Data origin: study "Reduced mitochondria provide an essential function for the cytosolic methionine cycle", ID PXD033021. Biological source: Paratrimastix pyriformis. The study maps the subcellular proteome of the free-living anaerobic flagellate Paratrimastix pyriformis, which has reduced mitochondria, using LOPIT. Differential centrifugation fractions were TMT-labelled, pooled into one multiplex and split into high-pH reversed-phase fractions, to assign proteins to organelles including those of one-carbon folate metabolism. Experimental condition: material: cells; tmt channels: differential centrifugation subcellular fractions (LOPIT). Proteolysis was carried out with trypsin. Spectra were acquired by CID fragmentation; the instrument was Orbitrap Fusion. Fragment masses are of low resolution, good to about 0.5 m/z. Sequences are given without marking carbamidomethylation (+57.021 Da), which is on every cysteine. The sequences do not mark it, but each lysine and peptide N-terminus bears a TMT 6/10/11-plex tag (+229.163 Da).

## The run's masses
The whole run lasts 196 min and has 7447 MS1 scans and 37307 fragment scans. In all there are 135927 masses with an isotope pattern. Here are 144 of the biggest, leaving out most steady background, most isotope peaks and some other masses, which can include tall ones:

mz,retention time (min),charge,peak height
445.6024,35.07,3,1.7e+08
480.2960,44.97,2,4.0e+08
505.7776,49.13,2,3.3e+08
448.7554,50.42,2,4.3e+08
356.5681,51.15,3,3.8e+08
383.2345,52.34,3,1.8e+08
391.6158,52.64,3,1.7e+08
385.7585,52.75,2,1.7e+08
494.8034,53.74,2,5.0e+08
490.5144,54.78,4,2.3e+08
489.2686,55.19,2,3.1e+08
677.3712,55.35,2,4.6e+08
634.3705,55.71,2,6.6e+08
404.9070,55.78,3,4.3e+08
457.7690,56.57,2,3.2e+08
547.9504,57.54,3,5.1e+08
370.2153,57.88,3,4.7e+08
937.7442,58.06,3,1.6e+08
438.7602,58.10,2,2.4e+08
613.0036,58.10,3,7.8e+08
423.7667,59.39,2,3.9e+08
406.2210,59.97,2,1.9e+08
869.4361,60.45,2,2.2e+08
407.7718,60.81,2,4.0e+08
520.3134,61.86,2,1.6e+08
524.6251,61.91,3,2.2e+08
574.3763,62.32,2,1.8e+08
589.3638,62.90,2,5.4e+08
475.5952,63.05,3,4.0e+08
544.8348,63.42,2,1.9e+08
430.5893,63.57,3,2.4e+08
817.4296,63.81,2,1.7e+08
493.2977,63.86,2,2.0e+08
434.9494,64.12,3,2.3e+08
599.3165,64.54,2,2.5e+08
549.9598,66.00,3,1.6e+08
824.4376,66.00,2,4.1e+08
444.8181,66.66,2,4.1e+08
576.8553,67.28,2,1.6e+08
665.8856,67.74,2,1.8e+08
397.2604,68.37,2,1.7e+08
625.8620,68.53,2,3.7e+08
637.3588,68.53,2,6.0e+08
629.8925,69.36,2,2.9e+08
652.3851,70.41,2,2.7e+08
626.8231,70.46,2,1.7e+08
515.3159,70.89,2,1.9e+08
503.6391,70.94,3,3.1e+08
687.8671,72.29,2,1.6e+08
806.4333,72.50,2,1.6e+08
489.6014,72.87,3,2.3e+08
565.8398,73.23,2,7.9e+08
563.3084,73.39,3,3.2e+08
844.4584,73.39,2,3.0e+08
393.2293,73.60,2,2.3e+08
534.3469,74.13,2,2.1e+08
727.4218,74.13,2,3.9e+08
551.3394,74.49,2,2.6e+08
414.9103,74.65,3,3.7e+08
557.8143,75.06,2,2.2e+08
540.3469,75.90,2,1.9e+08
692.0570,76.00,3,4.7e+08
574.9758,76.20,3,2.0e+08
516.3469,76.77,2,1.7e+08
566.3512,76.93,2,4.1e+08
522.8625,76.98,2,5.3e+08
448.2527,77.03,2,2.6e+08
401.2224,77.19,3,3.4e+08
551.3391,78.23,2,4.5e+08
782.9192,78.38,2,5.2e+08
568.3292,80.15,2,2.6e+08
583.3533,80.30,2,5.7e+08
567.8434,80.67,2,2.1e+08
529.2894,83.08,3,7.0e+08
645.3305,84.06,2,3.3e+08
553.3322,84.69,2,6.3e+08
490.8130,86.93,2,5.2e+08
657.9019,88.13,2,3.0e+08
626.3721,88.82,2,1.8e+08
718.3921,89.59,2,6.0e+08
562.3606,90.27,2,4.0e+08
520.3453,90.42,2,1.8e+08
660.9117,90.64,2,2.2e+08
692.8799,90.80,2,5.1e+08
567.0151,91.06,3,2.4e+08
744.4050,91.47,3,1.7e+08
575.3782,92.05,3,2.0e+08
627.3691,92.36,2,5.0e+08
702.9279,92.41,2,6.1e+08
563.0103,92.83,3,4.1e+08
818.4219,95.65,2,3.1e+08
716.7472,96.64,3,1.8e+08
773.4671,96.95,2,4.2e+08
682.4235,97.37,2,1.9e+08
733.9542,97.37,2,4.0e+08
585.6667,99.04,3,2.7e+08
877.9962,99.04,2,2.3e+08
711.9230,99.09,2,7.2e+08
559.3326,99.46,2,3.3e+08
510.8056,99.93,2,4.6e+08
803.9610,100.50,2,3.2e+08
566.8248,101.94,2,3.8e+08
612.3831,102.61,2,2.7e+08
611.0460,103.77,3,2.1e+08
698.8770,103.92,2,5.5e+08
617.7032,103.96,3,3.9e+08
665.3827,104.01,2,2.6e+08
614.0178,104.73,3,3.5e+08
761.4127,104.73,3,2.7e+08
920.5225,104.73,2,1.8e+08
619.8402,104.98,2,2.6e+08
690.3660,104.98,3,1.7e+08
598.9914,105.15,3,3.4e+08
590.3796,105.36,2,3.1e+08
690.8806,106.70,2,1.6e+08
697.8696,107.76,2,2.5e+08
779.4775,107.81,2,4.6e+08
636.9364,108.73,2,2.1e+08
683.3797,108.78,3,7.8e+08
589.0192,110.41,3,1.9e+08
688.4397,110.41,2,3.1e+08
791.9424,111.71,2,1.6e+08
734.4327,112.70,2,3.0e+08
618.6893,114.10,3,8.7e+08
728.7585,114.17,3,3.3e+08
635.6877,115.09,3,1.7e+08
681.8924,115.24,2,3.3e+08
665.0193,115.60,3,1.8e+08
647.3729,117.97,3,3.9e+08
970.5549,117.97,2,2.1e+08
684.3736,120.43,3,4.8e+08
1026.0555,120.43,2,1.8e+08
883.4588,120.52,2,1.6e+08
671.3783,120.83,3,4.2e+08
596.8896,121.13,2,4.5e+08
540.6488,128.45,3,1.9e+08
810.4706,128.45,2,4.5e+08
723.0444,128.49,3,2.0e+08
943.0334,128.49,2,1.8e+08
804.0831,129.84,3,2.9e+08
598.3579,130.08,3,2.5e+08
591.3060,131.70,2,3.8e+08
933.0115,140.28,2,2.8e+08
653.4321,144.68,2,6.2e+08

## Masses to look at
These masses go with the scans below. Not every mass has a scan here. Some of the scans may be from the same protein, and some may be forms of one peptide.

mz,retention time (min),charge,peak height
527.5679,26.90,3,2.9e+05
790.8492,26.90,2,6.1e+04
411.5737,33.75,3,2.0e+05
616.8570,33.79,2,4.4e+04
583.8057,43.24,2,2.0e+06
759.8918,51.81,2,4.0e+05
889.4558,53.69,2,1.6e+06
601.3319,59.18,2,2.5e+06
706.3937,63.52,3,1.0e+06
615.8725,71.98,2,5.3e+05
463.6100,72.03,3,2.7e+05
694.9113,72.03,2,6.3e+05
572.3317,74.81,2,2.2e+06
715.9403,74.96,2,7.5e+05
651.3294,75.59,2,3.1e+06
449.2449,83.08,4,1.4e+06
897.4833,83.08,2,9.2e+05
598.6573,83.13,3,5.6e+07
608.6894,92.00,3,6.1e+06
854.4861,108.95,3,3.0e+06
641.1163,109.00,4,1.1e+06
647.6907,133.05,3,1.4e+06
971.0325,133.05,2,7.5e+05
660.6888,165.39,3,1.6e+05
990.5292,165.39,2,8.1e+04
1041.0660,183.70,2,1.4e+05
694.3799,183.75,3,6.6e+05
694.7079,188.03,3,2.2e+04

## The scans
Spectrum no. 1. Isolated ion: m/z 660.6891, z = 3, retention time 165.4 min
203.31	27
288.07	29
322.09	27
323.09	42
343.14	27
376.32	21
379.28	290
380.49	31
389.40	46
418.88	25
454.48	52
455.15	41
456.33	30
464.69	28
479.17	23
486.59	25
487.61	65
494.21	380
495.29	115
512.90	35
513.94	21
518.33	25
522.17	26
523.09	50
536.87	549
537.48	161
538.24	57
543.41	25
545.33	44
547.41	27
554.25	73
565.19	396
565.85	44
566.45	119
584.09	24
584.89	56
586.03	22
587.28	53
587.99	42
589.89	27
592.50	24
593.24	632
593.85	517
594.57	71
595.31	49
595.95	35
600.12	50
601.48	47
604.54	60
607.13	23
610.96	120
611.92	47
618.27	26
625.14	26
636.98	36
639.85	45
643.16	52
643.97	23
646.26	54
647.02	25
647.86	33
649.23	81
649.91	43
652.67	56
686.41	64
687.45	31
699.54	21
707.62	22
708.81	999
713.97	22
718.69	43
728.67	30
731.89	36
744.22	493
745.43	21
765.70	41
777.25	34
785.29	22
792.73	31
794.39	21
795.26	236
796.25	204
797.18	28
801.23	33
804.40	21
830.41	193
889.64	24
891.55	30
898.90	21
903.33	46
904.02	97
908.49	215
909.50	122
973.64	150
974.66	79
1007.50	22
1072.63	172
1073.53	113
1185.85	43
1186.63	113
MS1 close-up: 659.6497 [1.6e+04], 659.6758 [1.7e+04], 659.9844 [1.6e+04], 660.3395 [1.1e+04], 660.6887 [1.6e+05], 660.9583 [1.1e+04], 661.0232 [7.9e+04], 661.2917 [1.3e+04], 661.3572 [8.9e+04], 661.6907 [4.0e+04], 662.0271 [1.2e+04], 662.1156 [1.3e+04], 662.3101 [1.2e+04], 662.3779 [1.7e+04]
Top hit: LLMVDGDVLMVADGFR
Certainty: 0.99
Other possibilities: none
From: Auxin transport protein BIG (PAPYR_8637, A0ABQ8UET3)
Matched peaks:
y3: 379.28
y4: 494.21
y5: 565.19
y7: 795.26
y8: 908.49
y9: 1007.50
y12++: 647.86
b4: 686.41
b7: 973.64
b8: 1072.63
b8++: 536.87
b9++: 593.24
b11++: 708.81
b12++: 744.22
y4 isotope: 495.29
b4 isotope: 687.45
y8 isotope: 909.50
b7 isotope: 974.66
b8 isotope: 1073.53

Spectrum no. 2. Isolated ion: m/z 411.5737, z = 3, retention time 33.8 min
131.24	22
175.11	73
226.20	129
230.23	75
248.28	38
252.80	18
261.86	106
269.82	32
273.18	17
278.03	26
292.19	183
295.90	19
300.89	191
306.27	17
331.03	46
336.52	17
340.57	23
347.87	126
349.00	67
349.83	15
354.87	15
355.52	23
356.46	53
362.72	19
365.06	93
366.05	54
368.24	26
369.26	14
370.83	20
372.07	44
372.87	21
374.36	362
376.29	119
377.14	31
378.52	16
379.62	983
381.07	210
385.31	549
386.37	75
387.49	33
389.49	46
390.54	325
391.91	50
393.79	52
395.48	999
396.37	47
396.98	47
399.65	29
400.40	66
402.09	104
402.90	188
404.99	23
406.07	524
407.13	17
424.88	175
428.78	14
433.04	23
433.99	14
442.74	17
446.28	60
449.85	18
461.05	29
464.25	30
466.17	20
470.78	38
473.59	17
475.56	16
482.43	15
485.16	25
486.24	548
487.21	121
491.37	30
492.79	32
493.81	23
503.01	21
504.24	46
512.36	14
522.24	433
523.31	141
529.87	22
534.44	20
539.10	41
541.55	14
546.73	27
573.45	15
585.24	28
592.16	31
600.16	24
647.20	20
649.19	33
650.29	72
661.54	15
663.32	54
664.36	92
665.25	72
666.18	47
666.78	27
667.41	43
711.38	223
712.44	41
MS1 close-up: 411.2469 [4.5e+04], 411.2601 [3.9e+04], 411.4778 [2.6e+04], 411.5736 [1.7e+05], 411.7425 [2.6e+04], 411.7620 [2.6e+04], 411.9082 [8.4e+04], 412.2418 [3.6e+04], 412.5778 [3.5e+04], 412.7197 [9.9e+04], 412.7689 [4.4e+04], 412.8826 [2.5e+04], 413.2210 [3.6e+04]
Top hit: AANPQHPLR
Certainty: 0.99
Other possibilities: none
From: Auxin transport protein BIG (PAPYR_8637, A0ABQ8UET3)
Matched peaks:
y1: 175.11
y3: 385.31
y4: 522.24
y4++: 261.86
y5: 650.29
y6++: 374.36
b3: 486.24
b4++: 292.19
b5: 711.38
b6++: 424.88
y3 isotope: 386.37
b3 isotope: 487.21
y4 isotope: 523.31
b5 isotope: 712.44

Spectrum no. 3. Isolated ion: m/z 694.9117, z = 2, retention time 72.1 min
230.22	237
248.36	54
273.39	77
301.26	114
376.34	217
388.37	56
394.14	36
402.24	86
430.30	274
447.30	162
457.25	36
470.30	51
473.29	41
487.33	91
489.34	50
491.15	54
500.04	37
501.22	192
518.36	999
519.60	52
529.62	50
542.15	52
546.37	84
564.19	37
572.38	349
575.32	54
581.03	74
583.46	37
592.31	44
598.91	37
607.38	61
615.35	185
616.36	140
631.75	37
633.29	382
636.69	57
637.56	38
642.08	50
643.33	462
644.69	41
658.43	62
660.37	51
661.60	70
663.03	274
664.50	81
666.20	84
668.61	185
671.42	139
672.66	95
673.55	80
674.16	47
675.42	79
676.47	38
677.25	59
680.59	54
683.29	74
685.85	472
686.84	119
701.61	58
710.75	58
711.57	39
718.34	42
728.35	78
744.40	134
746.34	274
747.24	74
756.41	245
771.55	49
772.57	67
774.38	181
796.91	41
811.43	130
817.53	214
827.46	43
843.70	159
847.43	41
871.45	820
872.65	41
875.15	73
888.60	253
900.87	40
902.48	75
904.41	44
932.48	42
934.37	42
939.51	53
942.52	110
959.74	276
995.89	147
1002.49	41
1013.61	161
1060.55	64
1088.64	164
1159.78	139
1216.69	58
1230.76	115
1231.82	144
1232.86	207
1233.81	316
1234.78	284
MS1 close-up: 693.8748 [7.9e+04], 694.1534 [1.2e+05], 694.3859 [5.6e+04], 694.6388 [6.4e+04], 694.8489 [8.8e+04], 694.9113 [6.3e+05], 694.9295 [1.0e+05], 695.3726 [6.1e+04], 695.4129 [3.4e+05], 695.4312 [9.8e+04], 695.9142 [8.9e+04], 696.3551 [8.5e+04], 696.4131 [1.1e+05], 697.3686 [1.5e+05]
Top hit: AEAAAIDAAK
Certainty: 0.99
Other possibilities: none
From: serine--tRNA ligase (PAPYR_8621, A0ABQ8UAB9)
Matched peaks:
y1: 376.34
y2: 447.30
y3: 518.36
y4: 633.29
y5: 746.34
y6: 817.53
y7: 888.60
y8: 959.74
y9: 1088.64
b1: 301.26
b2: 430.30
b3: 501.22
b4: 572.38
b5: 643.33
b6: 756.41
b7: 871.45
b8: 942.52
b9: 1013.61
a2: 402.24
a3: 473.29
y4-H2O or a5: 615.35
precursor-H2O++: 685.85
y5 isotope: 747.24
b7 isotope: 872.65

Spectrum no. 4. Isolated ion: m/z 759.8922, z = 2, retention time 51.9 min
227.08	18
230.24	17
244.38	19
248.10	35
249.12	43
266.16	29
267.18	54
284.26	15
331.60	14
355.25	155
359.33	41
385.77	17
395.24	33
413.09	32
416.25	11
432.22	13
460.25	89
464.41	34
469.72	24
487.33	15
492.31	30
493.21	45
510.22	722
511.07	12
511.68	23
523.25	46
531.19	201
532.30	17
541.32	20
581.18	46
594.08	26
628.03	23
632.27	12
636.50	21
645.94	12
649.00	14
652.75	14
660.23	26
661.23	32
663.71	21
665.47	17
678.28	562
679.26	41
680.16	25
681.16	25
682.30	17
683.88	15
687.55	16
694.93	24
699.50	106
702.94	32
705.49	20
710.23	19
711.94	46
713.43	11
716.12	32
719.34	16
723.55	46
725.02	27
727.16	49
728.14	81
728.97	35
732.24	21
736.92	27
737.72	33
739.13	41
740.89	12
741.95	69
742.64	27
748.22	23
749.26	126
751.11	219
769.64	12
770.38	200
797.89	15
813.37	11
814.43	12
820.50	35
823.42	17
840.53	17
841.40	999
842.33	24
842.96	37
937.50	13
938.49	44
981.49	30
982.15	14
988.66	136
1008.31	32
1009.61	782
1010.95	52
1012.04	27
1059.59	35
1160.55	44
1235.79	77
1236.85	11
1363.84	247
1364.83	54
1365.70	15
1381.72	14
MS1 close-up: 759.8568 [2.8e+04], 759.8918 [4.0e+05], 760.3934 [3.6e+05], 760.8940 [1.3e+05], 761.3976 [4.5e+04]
Top hit: ETAPAAAPAPEQH
Certainty: 0.99
Other possibilities: none
From: serine--tRNA ligase (PAPYR_8621, A0ABQ8UAB9)
Matched peaks:
y3: 413.09
y4: 510.22
y5: 581.18
y6: 678.28
y7: 749.26
y8: 820.50
y10: 988.66
y11: 1059.59
y12: 1160.55
b1: 359.33
b2: 460.25
b3: 531.19
b5: 699.50
b6: 770.38
b7: 841.40
b8: 938.49
b9: 1009.61
b11: 1235.79
b12: 1363.84
y2-H2O: 266.16
y2-NH3: 267.18
y3-H2O: 395.24
y4-H2O: 492.31
y4-NH3: 493.21
y6-H2O: 660.23
y6-NH3: 661.23
y7-NH3: 732.24
precursor-H2O++: 751.11
y4 isotope: 511.07
b3 isotope: 532.30
y6 isotope: 679.26
b7 isotope: 842.33
b11 isotope: 1236.85
b12 isotope: 1364.83

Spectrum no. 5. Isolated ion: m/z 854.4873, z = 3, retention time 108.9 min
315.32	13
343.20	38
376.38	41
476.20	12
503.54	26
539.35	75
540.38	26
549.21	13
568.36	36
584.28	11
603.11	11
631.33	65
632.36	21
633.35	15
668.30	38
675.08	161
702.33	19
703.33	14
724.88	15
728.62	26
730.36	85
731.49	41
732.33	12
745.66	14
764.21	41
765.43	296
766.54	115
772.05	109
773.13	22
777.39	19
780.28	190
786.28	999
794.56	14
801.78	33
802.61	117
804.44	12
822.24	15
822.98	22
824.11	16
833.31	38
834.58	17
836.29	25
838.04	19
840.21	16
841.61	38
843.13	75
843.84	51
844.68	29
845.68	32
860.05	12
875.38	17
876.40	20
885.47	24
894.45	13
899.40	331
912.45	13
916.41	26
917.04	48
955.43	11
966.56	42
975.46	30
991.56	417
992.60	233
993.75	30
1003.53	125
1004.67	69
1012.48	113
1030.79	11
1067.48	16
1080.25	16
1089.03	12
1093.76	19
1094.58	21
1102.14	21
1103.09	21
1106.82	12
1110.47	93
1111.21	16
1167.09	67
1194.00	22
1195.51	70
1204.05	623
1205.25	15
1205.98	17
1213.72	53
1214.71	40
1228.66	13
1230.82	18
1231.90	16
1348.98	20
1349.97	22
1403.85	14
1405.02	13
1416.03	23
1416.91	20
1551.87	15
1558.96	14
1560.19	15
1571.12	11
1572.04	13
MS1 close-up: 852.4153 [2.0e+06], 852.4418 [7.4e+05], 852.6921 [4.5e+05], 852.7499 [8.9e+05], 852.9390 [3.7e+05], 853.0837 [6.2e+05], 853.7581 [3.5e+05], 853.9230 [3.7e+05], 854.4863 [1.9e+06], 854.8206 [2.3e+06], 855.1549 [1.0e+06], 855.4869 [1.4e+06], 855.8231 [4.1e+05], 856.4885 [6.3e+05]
Top hit: LCQVLCPIKPEPEYK
Certainty: 0.99
Other possibilities: none
From: Auxin transport protein BIG (PAPYR_8637, A0ABQ8UET3)
Matched peaks:
y1: 376.38
y2: 539.35
y3: 668.30
y4: 765.43
y6: 991.56
y7++: 675.08
y9: 1558.96
y9++: 780.28
y14++: 1110.47
b1: 343.20
b3: 631.33
b4: 730.36
b6: 1003.53
b8: 1213.72
b9++: 786.28
b11++: 899.40
b13++: 1012.48
y2 isotope: 540.38
b3 isotope: 632.36
y4 isotope: 766.54
y6 isotope: 992.60
b6 isotope: 1004.67
b8 isotope: 1214.71

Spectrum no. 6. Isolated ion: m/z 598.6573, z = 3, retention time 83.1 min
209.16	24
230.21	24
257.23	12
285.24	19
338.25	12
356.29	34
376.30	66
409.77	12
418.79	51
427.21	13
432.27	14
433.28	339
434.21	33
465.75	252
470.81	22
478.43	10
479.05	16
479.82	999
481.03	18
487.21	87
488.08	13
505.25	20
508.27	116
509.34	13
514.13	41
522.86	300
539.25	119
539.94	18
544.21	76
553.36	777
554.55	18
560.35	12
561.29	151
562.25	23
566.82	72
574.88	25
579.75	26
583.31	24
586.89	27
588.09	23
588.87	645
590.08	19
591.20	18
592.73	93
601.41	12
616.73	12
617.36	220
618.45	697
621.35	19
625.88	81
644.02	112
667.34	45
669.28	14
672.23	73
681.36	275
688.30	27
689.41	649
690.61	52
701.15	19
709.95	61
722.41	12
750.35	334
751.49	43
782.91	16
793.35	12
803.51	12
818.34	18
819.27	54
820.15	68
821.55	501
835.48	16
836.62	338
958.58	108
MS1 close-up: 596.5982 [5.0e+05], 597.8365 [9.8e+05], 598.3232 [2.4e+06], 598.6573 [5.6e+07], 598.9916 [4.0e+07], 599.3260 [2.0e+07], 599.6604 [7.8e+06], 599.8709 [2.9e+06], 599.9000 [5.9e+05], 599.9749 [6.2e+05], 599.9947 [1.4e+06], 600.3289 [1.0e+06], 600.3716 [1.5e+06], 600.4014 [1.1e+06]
Top hit: YDLEAHFAGQGK
Certainty: 0.99
Other possibilities: none
From: serine--tRNA ligase (PAPYR_8621, A0ABQ8UAB9)
Matched peaks:
y1: 376.30
y2: 433.28
y3: 561.29
y4: 618.45
y5: 689.41
y6: 836.62
y6++: 418.79
y7++: 487.21
y8++: 522.86
y10++: 644.02
b2: 508.27
b4: 750.35
b5: 821.55
b6: 958.58
b6++: 479.82
b7++: 553.36
b8++: 588.87
b9++: 617.36
b10++: 681.36
b11++: 709.95
b6-H2O++: 470.81
precursor-H2O+++: 592.73
y2 isotope: 434.21
b2 isotope: 509.34
y3 isotope: 562.25
b4 isotope: 751.49

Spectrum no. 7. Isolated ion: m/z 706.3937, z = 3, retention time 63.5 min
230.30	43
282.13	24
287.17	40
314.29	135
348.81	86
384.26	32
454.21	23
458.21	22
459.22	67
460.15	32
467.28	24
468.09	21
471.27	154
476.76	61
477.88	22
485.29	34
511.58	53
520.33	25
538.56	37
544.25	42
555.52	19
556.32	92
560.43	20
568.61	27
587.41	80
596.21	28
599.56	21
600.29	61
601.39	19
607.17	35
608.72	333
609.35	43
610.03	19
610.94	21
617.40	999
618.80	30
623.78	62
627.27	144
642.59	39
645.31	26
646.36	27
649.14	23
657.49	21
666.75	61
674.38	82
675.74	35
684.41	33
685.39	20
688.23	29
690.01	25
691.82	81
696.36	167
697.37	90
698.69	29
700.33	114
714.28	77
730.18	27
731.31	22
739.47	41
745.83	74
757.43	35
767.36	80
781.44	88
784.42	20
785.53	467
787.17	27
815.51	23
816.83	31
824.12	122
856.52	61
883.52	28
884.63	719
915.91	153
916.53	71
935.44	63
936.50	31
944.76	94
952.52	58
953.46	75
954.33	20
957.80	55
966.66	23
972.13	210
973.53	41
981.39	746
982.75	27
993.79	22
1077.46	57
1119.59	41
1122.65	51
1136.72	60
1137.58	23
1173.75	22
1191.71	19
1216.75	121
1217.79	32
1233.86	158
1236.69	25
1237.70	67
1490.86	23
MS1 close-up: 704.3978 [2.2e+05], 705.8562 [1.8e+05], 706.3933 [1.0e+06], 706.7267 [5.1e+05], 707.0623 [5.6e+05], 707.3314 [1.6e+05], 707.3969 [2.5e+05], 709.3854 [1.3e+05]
Top hit: GPTAASAVPPSPVERPQAR
Certainty: 0.99
Other possibilities: none
From: Auxin transport protein BIG (PAPYR_8637, A0ABQ8UET3)
Matched peaks:
y4: 471.27
y8: 952.52
y9++: 520.33
y10: 1136.72
y11: 1233.86
y11++: 617.40
y15++: 781.44
y18++: 915.91
b1: 287.17
b2: 384.26
b3: 485.29
b4: 556.32
b6: 714.28
b7: 785.53
b8: 884.63
b9: 981.39
b15++: 824.12
b18++: 972.13
y11-NH3: 1216.75
b3-H2O: 467.28
b6-H2O: 696.36
b7-H2O: 767.36
y5++ or b5++: 314.29
y11-H2O++ or y11-NH3++: 608.72
y5 or b5: 627.27
precursor-H2O+++: 700.33
b6-H2O isotope: 697.37
y10 isotope: 1137.58
y11-NH3 isotope: 1217.79

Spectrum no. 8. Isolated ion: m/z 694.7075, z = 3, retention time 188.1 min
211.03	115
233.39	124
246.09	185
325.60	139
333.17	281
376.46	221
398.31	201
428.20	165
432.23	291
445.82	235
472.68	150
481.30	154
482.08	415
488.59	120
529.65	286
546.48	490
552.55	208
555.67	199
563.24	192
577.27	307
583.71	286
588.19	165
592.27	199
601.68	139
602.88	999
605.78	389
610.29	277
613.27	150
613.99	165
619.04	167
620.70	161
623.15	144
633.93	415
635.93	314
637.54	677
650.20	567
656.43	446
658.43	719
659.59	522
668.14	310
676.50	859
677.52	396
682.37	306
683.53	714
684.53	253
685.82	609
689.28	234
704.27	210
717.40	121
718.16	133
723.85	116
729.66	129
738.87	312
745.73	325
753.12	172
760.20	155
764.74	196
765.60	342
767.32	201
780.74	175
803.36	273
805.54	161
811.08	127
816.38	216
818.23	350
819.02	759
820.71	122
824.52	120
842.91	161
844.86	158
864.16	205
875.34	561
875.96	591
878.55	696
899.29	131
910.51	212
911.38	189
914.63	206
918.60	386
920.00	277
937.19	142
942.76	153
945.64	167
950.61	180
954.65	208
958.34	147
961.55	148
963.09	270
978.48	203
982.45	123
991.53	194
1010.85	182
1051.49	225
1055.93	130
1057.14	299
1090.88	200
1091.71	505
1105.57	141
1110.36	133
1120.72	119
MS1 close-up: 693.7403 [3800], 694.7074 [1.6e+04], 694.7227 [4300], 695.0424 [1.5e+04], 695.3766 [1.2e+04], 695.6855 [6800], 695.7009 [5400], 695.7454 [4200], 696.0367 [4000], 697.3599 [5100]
Top hit: SDGQFVVQ(deam)ILDGFLSAR
Certainty: 0.20
Other possibilities: SDGQ(deam)FVVQILDGFLSAR (prob. 0.05); none of these (prob. 0.75)
From: Auxin transport protein BIG (PAPYR_8637, A0ABQ8UET3), if the peptide is right
Matched peaks for the first candidate:
y2: 246.09
y3: 333.17
y7: 765.60
y8: 878.55
y9: 991.53
y10: 1120.72
b2: 432.23
b8: 1091.71
b8++: 546.48
b9++: 602.88
b12++: 745.73
b13++: 819.02
b14++: 875.96
b16++: 954.65
b7-NH3 or b16-H2O++: 945.64

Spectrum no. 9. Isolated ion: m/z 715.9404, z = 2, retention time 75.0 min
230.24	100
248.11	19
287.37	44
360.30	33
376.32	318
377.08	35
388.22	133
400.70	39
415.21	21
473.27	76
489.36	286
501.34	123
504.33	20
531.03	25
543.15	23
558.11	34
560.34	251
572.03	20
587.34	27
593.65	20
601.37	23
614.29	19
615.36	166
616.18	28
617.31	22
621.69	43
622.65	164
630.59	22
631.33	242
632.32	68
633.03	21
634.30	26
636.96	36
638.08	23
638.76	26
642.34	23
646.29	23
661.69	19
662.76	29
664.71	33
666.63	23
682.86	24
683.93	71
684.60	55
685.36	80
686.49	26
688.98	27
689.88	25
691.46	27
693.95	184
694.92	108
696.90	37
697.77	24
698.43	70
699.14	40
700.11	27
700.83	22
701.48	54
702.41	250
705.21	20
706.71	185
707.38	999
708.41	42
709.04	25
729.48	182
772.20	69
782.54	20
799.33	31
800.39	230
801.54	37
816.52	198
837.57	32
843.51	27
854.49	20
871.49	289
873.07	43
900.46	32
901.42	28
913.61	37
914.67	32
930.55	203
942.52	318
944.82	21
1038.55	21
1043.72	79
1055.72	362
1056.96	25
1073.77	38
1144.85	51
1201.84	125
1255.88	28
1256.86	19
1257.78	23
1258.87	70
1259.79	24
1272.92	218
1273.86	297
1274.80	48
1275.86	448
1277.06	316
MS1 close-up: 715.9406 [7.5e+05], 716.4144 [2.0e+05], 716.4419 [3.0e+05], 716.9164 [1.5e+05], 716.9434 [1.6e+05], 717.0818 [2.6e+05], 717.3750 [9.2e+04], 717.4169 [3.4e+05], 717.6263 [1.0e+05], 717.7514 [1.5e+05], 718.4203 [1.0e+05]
Top hit: GTLNNAAALK
Certainty: 0.99
Other possibilities: none
From: serine--tRNA ligase (PAPYR_8621, A0ABQ8UAB9)
Matched peaks:
y1: 376.32
y2: 489.36
y3: 560.34
y4: 631.33
y5: 702.41
y6: 816.52
y7: 930.55
y8: 1043.72
b2: 388.22
b3: 501.34
b4: 615.36
b5: 729.48
b6: 800.39
b7: 871.49
b8: 942.52
b9: 1055.72
y5-NH3: 685.36
y7-NH3: 913.61
b7-NH3: 854.49
b9-NH3: 1038.55
a2: 360.30
a3: 473.27
a4: 587.34
a7: 843.51
precursor-H2O++: 706.71
b4 isotope: 616.18
y4 isotope: 632.32
y5-NH3 isotope: 686.49
b6 isotope: 801.54

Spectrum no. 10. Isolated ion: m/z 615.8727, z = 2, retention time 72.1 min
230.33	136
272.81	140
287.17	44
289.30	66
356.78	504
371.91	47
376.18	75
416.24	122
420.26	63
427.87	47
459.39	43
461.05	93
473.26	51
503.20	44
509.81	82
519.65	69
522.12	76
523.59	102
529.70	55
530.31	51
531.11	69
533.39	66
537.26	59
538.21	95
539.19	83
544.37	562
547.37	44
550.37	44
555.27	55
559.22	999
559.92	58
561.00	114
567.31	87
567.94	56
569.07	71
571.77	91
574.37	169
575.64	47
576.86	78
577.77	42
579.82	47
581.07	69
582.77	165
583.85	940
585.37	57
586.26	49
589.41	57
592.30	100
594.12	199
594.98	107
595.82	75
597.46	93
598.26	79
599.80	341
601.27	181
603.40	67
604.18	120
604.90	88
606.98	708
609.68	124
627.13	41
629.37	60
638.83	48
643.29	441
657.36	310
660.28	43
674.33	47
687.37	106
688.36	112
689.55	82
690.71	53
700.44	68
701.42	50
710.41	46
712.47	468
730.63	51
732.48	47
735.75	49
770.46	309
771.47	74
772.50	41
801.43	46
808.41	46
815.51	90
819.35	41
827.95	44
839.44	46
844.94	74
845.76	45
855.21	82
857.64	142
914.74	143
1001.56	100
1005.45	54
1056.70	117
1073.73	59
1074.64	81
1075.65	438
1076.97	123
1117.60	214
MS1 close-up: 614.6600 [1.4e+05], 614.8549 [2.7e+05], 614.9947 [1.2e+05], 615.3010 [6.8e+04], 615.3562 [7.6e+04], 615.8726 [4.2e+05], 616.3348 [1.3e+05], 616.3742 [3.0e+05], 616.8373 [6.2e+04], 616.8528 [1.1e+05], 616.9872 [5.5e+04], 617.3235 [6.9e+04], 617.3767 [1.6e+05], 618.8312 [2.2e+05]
Top hit: SVQILSAQR
Certainty: 0.99
Other possibilities: none
From: Auxin transport protein BIG (PAPYR_8637, A0ABQ8UET3)
Matched peaks:
y4: 461.05
y5: 574.37
y6: 687.37
y7: 815.51
y8: 914.74
b2: 416.24
b3: 544.37
b4: 657.36
b5: 770.46
b6: 857.64
b8: 1056.70
a1: 289.30
precursor-H2O++: 606.98
b5 isotope: 771.47

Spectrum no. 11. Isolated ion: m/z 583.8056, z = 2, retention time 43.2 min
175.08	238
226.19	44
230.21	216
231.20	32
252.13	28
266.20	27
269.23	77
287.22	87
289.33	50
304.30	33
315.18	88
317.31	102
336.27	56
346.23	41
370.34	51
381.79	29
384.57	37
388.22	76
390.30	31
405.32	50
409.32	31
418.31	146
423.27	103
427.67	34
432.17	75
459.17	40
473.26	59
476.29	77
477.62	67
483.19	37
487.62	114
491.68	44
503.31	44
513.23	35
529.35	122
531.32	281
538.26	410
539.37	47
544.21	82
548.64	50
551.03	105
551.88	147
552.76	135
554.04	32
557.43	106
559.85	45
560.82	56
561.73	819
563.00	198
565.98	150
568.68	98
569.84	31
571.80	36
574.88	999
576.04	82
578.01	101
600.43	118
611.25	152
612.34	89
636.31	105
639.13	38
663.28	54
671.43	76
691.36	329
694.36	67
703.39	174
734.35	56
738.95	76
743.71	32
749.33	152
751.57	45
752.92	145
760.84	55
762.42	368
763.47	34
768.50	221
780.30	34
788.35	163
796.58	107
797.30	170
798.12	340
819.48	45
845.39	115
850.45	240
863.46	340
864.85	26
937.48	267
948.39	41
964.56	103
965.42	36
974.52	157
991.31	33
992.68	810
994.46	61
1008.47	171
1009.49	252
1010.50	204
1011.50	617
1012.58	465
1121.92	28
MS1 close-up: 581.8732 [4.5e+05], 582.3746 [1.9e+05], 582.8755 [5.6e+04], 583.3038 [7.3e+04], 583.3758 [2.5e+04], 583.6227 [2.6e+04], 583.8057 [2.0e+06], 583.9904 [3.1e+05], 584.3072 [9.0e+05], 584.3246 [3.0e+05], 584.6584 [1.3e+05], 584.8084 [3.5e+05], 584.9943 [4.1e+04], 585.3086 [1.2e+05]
Top hit: STLCATER
Certainty: 0.99
Other possibilities: none
From: serine--tRNA ligase (PAPYR_8621, A0ABQ8UAB9)
Matched peaks:
y1: 175.08
y2: 304.30
y3: 405.32
y4: 476.29
y5: 636.31
y6: 749.33
y7: 850.45
b1: 317.31
b2: 418.31
b3: 531.32
b4: 691.36
b5: 762.42
b6: 863.46
b7: 992.68
y2-NH3: 287.22
y3-NH3: 388.22
b3-H2O: 513.23
b6-H2O: 845.39
b7-H2O: 974.52
a2: 390.30
a3: 503.31
precursor-H2O++: 574.88
b5 isotope: 763.47

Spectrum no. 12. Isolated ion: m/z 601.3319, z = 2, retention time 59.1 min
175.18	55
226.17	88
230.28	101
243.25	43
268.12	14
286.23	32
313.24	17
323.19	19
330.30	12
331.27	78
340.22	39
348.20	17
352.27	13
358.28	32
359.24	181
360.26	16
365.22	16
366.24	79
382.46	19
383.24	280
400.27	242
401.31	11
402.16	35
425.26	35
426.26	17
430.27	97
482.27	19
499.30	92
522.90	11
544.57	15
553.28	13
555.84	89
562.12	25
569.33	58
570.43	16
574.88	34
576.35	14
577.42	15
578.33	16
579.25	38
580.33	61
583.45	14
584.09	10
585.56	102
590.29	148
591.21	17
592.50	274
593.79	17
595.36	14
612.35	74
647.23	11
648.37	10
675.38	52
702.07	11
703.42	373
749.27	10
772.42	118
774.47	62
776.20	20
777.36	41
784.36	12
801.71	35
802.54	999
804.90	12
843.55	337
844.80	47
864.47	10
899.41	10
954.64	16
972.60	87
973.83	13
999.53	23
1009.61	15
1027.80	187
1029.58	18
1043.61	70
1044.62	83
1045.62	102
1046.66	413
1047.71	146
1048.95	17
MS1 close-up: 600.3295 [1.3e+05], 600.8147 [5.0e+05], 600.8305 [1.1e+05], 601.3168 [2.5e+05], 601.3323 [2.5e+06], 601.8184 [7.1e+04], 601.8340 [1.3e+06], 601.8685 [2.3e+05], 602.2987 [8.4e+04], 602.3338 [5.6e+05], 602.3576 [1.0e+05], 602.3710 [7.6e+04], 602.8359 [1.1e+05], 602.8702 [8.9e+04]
Top hit: EACIVPQR
Certainty: 0.99
Other possibilities: none
From: Auxin transport protein BIG (PAPYR_8637, A0ABQ8UET3)
Matched peaks:
y1: 175.18
y3: 400.27
y4: 499.30
y5: 612.35
y6: 772.42
y7: 843.55
b1: 359.24
b2: 430.27
b3: 590.29
b4: 703.42
b5: 802.54
y2-NH3: 286.23
y3-NH3: 383.24
a1: 331.27
a2: 402.16
a4: 675.38
a5: 774.47
a7: 999.53
precursor-H2O++: 592.50
b1 isotope: 360.26
y3 isotope: 401.31
b3 isotope: 591.21

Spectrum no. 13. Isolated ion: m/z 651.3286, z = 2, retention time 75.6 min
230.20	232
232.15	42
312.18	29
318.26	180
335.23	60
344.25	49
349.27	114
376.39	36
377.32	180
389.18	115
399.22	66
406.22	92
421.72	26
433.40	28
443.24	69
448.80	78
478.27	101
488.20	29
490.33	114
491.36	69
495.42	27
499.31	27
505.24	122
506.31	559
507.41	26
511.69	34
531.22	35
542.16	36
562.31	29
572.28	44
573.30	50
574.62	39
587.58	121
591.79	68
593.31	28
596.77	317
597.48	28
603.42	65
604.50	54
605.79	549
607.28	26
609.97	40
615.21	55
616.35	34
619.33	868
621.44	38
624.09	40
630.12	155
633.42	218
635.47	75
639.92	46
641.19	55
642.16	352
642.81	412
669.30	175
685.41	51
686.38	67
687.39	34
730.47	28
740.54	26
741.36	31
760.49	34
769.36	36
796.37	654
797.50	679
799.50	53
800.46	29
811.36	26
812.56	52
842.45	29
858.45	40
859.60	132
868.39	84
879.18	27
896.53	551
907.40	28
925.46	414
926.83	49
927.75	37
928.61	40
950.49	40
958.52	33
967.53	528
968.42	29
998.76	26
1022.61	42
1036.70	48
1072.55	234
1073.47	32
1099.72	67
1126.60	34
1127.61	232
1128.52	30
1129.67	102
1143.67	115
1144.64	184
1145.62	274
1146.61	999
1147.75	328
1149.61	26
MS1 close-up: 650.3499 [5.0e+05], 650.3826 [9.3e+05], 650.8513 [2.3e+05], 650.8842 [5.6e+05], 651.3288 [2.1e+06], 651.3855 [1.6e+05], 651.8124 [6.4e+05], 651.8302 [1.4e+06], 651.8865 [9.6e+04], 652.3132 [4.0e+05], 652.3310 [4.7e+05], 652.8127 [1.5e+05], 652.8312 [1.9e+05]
Top hit: FEYQVACR
Certainty: 0.99
Other possibilities: none
From: Auxin transport protein BIG (PAPYR_8637, A0ABQ8UET3)
Matched peaks:
y2: 335.23
y3: 406.22
y4: 505.24
y5: 633.42
y6: 796.37
y7: 925.46
b1: 377.32
b2: 506.31
b3: 669.30
b4: 797.50
b5: 896.53
b6: 967.53
b7: 1127.61
y2-NH3: 318.26
y3-NH3: 389.18
y7-H2O: 907.40
b6-NH3: 950.49
a1: 349.27
a2: 478.27
precursor-H2O++: 642.16
b2 isotope: 507.41
b6 isotope: 968.42
b7 isotope: 1128.52

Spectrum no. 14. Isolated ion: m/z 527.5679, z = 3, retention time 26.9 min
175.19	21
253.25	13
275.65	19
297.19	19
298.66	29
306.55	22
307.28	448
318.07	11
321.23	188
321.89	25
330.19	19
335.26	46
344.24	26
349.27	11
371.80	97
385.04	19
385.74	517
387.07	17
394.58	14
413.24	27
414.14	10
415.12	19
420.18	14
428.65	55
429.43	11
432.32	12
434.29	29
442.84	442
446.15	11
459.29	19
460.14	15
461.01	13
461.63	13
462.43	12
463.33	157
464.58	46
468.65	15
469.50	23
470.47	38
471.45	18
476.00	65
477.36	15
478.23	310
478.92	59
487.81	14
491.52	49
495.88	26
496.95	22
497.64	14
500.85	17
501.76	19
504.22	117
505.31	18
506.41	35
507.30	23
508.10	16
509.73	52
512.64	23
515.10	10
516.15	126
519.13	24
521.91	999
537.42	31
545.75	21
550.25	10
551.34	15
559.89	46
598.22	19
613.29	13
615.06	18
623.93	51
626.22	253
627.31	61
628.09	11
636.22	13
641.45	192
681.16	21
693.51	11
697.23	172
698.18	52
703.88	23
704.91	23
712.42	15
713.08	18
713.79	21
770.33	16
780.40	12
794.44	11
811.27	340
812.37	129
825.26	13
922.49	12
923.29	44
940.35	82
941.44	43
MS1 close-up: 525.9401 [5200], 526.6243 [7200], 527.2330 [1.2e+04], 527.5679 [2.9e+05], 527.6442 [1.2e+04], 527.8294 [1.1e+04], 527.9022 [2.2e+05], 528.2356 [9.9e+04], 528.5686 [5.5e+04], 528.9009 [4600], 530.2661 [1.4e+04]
Top hit: NCHENAYQCR
Certainty: 0.99
Other possibilities: none
From: Auxin transport protein BIG (PAPYR_8637, A0ABQ8UET3)
Matched peaks:
y1: 175.19
y2: 335.26
y3: 463.33
y4: 626.22
y5: 697.23
y6: 811.27
y7: 940.35
b1: 344.24
b2: 504.22
b3: 641.45
b3++: 321.23
b4++: 385.74
b5++: 442.84
b6++: 478.23
b7++: 559.89
b8++: 623.93
b9++: 703.88
y7-NH3: 923.29
precursor-H2O+++: 521.91
b2 isotope: 505.31
y4 isotope: 627.31
y5 isotope: 698.18
y6 isotope: 812.37
y7 isotope: 941.44

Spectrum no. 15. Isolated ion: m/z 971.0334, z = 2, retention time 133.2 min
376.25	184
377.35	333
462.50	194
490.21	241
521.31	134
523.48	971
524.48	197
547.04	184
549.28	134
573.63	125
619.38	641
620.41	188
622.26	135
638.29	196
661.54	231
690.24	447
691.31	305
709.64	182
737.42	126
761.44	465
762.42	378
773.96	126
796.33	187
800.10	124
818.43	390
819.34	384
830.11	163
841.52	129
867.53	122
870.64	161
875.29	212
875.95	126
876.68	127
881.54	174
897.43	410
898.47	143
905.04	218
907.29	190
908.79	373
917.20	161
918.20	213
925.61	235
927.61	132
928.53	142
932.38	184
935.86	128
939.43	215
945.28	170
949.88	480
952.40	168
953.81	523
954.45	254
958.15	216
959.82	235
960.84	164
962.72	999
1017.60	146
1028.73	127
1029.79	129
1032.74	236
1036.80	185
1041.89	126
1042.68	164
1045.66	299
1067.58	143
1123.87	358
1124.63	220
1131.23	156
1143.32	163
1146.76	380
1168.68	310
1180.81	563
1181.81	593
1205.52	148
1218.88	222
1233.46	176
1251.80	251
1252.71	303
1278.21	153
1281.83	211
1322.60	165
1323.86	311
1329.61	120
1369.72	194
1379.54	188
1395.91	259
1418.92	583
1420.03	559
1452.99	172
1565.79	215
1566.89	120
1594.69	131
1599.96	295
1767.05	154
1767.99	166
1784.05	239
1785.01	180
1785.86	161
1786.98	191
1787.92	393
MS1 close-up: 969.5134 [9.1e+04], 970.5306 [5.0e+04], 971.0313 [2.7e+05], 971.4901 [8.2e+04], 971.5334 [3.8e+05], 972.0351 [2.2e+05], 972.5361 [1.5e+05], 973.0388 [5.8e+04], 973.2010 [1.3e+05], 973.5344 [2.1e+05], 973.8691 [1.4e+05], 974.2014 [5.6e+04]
Top hit: FLEAAGPTGMVDFK
Certainty: 0.99
Other possibilities: none
From: Auxin transport protein BIG (PAPYR_8637, A0ABQ8UET3)
Matched peaks:
y1: 376.25
y2: 523.48
y3: 638.29
y4: 737.42
y6: 925.61
y8: 1123.87
y9: 1180.81
y10: 1251.80
y11: 1322.60
b1: 377.35
b3: 619.38
b4: 690.24
b5: 761.44
b6: 818.43
b12: 1418.92
b13: 1565.79
a2: 462.50
y2 isotope: 524.48
b3 isotope: 620.41
b12 isotope: 1420.03
b13 isotope: 1566.89

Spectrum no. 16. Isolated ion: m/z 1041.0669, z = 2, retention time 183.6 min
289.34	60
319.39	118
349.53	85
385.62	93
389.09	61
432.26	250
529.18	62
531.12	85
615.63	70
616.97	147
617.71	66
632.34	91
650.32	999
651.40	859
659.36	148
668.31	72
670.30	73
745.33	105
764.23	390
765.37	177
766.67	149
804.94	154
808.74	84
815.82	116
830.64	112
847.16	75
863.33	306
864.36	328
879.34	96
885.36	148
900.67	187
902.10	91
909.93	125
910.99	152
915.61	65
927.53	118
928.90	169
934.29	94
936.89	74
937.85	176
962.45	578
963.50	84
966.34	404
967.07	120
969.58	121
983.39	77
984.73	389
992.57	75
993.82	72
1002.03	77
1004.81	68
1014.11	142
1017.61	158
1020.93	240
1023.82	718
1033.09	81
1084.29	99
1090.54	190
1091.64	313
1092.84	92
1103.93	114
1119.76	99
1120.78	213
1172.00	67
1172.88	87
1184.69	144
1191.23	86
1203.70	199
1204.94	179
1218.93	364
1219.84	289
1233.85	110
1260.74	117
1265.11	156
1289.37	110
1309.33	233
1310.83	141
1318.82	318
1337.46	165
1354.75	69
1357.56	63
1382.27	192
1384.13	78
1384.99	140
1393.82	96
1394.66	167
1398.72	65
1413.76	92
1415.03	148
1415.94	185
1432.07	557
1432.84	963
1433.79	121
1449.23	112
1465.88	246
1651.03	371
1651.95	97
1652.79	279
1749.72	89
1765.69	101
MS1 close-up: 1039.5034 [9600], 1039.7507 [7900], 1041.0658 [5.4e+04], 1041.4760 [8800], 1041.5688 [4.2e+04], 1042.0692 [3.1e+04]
Top hit: SDGQFVVQILDGFLSAR
Certainty: 0.90
Other possibilities: none
From: Auxin transport protein BIG (PAPYR_8637, A0ABQ8UET3)
Matched peaks:
y6: 650.32
y10: 1119.76
y11: 1218.93
y12++: 659.36
b2: 432.26
b5: 764.23
b6: 863.33
b7: 962.45
b8: 1090.54
b9: 1203.70
y6-H2O: 632.34
b11-H2O: 1413.76
a1: 289.34
b7 isotope: 963.50
y11 isotope: 1219.84

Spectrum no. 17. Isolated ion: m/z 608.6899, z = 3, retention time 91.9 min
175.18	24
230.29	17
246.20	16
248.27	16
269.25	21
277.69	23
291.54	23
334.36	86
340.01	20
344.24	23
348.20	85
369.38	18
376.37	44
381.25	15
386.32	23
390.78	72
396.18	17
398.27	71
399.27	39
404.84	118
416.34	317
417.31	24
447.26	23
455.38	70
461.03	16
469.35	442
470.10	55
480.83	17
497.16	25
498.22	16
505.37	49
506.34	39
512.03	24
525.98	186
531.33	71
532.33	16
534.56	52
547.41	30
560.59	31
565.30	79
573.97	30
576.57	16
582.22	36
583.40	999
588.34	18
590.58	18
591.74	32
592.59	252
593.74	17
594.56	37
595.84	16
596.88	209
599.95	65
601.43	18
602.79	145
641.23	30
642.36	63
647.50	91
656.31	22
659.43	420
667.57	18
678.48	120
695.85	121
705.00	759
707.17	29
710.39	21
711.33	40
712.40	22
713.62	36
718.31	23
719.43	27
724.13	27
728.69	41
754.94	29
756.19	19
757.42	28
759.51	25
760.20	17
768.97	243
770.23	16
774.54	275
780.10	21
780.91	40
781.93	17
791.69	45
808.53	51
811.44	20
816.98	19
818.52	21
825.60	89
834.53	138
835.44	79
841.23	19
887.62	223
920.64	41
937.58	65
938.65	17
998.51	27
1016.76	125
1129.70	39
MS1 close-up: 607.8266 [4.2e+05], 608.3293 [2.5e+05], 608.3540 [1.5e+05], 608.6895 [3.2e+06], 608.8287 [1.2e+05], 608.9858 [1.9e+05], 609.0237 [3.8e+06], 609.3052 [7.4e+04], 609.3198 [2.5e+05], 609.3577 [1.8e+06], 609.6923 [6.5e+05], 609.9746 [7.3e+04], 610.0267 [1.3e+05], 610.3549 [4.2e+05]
Top hit: RPVLIELDQDQIR
Certainty: 0.99
Other possibilities: none
From: Auxin transport protein BIG (PAPYR_8637, A0ABQ8UET3)
Matched peaks:
y1: 175.18
y3: 416.34
y4: 531.33
y5: 659.43
y6: 774.54
y7: 887.62
y8: 1016.76
y9: 1129.70
b1: 386.32
b4++: 348.20
b5++: 404.84
b6++: 469.35
b7++: 525.98
b8++: 583.40
b9++: 647.50
b10++: 705.00
b11++: 768.97
b12++: 825.60
b4-NH3: 678.48
b5-NH3: 791.69
a2: 455.38
b4 or b10-H2O++: 695.85
precursor-H2O+++: 602.79
y3 isotope: 417.31
y4 isotope: 532.33

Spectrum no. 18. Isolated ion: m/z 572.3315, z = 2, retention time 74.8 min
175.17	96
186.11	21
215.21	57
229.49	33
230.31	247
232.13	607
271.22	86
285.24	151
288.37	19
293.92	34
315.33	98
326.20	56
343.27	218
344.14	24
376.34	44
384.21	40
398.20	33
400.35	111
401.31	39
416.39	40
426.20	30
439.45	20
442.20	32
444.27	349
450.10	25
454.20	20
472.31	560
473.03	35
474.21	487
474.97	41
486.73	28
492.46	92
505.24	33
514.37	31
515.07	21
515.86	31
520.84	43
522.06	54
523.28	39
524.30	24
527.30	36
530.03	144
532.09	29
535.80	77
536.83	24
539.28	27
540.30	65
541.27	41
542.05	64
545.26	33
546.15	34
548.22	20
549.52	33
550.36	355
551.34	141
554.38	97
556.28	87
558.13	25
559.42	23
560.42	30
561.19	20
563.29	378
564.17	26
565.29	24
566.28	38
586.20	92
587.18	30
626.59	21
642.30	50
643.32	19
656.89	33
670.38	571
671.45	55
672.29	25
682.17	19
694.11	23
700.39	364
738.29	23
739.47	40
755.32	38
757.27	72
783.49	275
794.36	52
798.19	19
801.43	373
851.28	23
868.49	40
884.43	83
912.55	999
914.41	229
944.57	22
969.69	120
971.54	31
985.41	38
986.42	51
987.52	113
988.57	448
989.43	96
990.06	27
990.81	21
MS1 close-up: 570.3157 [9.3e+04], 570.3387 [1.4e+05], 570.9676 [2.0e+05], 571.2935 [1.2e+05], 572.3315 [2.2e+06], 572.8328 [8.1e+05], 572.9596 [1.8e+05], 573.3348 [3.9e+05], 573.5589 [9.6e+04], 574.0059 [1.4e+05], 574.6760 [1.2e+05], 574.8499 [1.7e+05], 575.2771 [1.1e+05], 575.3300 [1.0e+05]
Top hit: LTPELEGR
Certainty: 0.99
Other possibilities: none
From: Auxin transport protein BIG (PAPYR_8637, A0ABQ8UET3)
Matched peaks:
y1: 175.17
y2: 232.13
y4: 474.21
y6: 700.39
y7: 801.43
b1: 343.27
b2: 444.27
b4: 670.38
b5: 783.49
b6: 912.55
b7: 969.69
y5-NH3: 586.20
b2-H2O: 426.20
a1: 315.33
a2: 416.39
precursor-H2O++: 563.29
y5-NH3 isotope: 587.18
b4 isotope: 671.45

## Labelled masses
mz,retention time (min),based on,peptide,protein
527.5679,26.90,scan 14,NCHENAYQCR,Auxin transport protein BIG (A0ABQ8UET3)
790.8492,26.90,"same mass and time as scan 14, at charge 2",NCHENAYQCR,Auxin transport protein BIG (A0ABQ8UET3)
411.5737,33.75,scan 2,AANPQHPLR,Auxin transport protein BIG (A0ABQ8UET3)
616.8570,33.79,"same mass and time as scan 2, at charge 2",AANPQHPLR,Auxin transport protein BIG (A0ABQ8UET3)
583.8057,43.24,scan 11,STLCATER,serine--tRNA ligase (A0ABQ8UAB9)
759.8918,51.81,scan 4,ETAPAAAPAPEQH,serine--tRNA ligase (A0ABQ8UAB9)
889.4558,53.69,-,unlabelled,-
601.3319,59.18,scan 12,EACIVPQR,Auxin transport protein BIG (A0ABQ8UET3)
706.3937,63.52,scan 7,GPTAASAVPPSPVERPQAR,Auxin transport protein BIG (A0ABQ8UET3)
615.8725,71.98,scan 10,SVQILSAQR,Auxin transport protein BIG (A0ABQ8UET3)
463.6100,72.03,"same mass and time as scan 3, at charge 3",AEAAAIDAAK,serine--tRNA ligase (A0ABQ8UAB9)
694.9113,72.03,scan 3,AEAAAIDAAK,serine--tRNA ligase (A0ABQ8UAB9)
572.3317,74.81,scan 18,LTPELEGR,Auxin transport protein BIG (A0ABQ8UET3)
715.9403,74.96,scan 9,GTLNNAAALK,serine--tRNA ligase (A0ABQ8UAB9)
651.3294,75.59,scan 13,FEYQVACR,Auxin transport protein BIG (A0ABQ8UET3)
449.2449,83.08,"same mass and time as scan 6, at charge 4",YDLEAHFAGQGK,serine--tRNA ligase (A0ABQ8UAB9)
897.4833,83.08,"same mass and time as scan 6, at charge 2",YDLEAHFAGQGK,serine--tRNA ligase (A0ABQ8UAB9)
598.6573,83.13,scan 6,YDLEAHFAGQGK,serine--tRNA ligase (A0ABQ8UAB9)
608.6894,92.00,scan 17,RPVLIELDQDQIR,Auxin transport protein BIG (A0ABQ8UET3)
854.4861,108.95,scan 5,LCQVLCPIKPEPEYK,Auxin transport protein BIG (A0ABQ8UET3)
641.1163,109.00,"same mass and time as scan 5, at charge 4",LCQVLCPIKPEPEYK,Auxin transport protein BIG (A0ABQ8UET3)
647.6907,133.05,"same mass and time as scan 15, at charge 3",FLEAAGPTGMVDFK,Auxin transport protein BIG (A0ABQ8UET3)
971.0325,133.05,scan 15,FLEAAGPTGMVDFK,Auxin transport protein BIG (A0ABQ8UET3)
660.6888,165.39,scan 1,LLMVDGDVLMVADGFR,Auxin transport protein BIG (A0ABQ8UET3)
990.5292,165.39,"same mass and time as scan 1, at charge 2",LLMVDGDVLMVADGFR,Auxin transport protein BIG (A0ABQ8UET3)
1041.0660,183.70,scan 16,SDGQFVVQILDGFLSAR,Auxin transport protein BIG (A0ABQ8UET3)
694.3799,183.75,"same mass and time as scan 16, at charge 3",SDGQFVVQILDGFLSAR,Auxin transport protein BIG (A0ABQ8UET3)
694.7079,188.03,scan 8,SDGQFVVQ(deam)ILDGFLSAR (only a guess),"Auxin transport protein BIG (A0ABQ8UET3), if the peptide is right"

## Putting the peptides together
- Scans 1, 2, 5, 7, 10, 12, 13, 14, 15, 16, 17 and 18: 12 peptides of Auxin transport protein BIG (PAPYR_8637, A0ABQ8UET3). These scans cover residues 148-177, 312-319, 448-460, 994-1002, 1290-1297, 1333-1351, 1921-1930, 1956-1963, 2064-2072, 2547-2563 and 2621-2635 of its 2710 residues. Scan 8 may belong here too.
- Scans 3, 4, 6, 9 and 11: 5 peptides of serine--tRNA ligase (PAPYR_8621, A0ABQ8UAB9). These scans cover residues 93-102, 357-378, 419-426 and 507-519 of its 519 residues.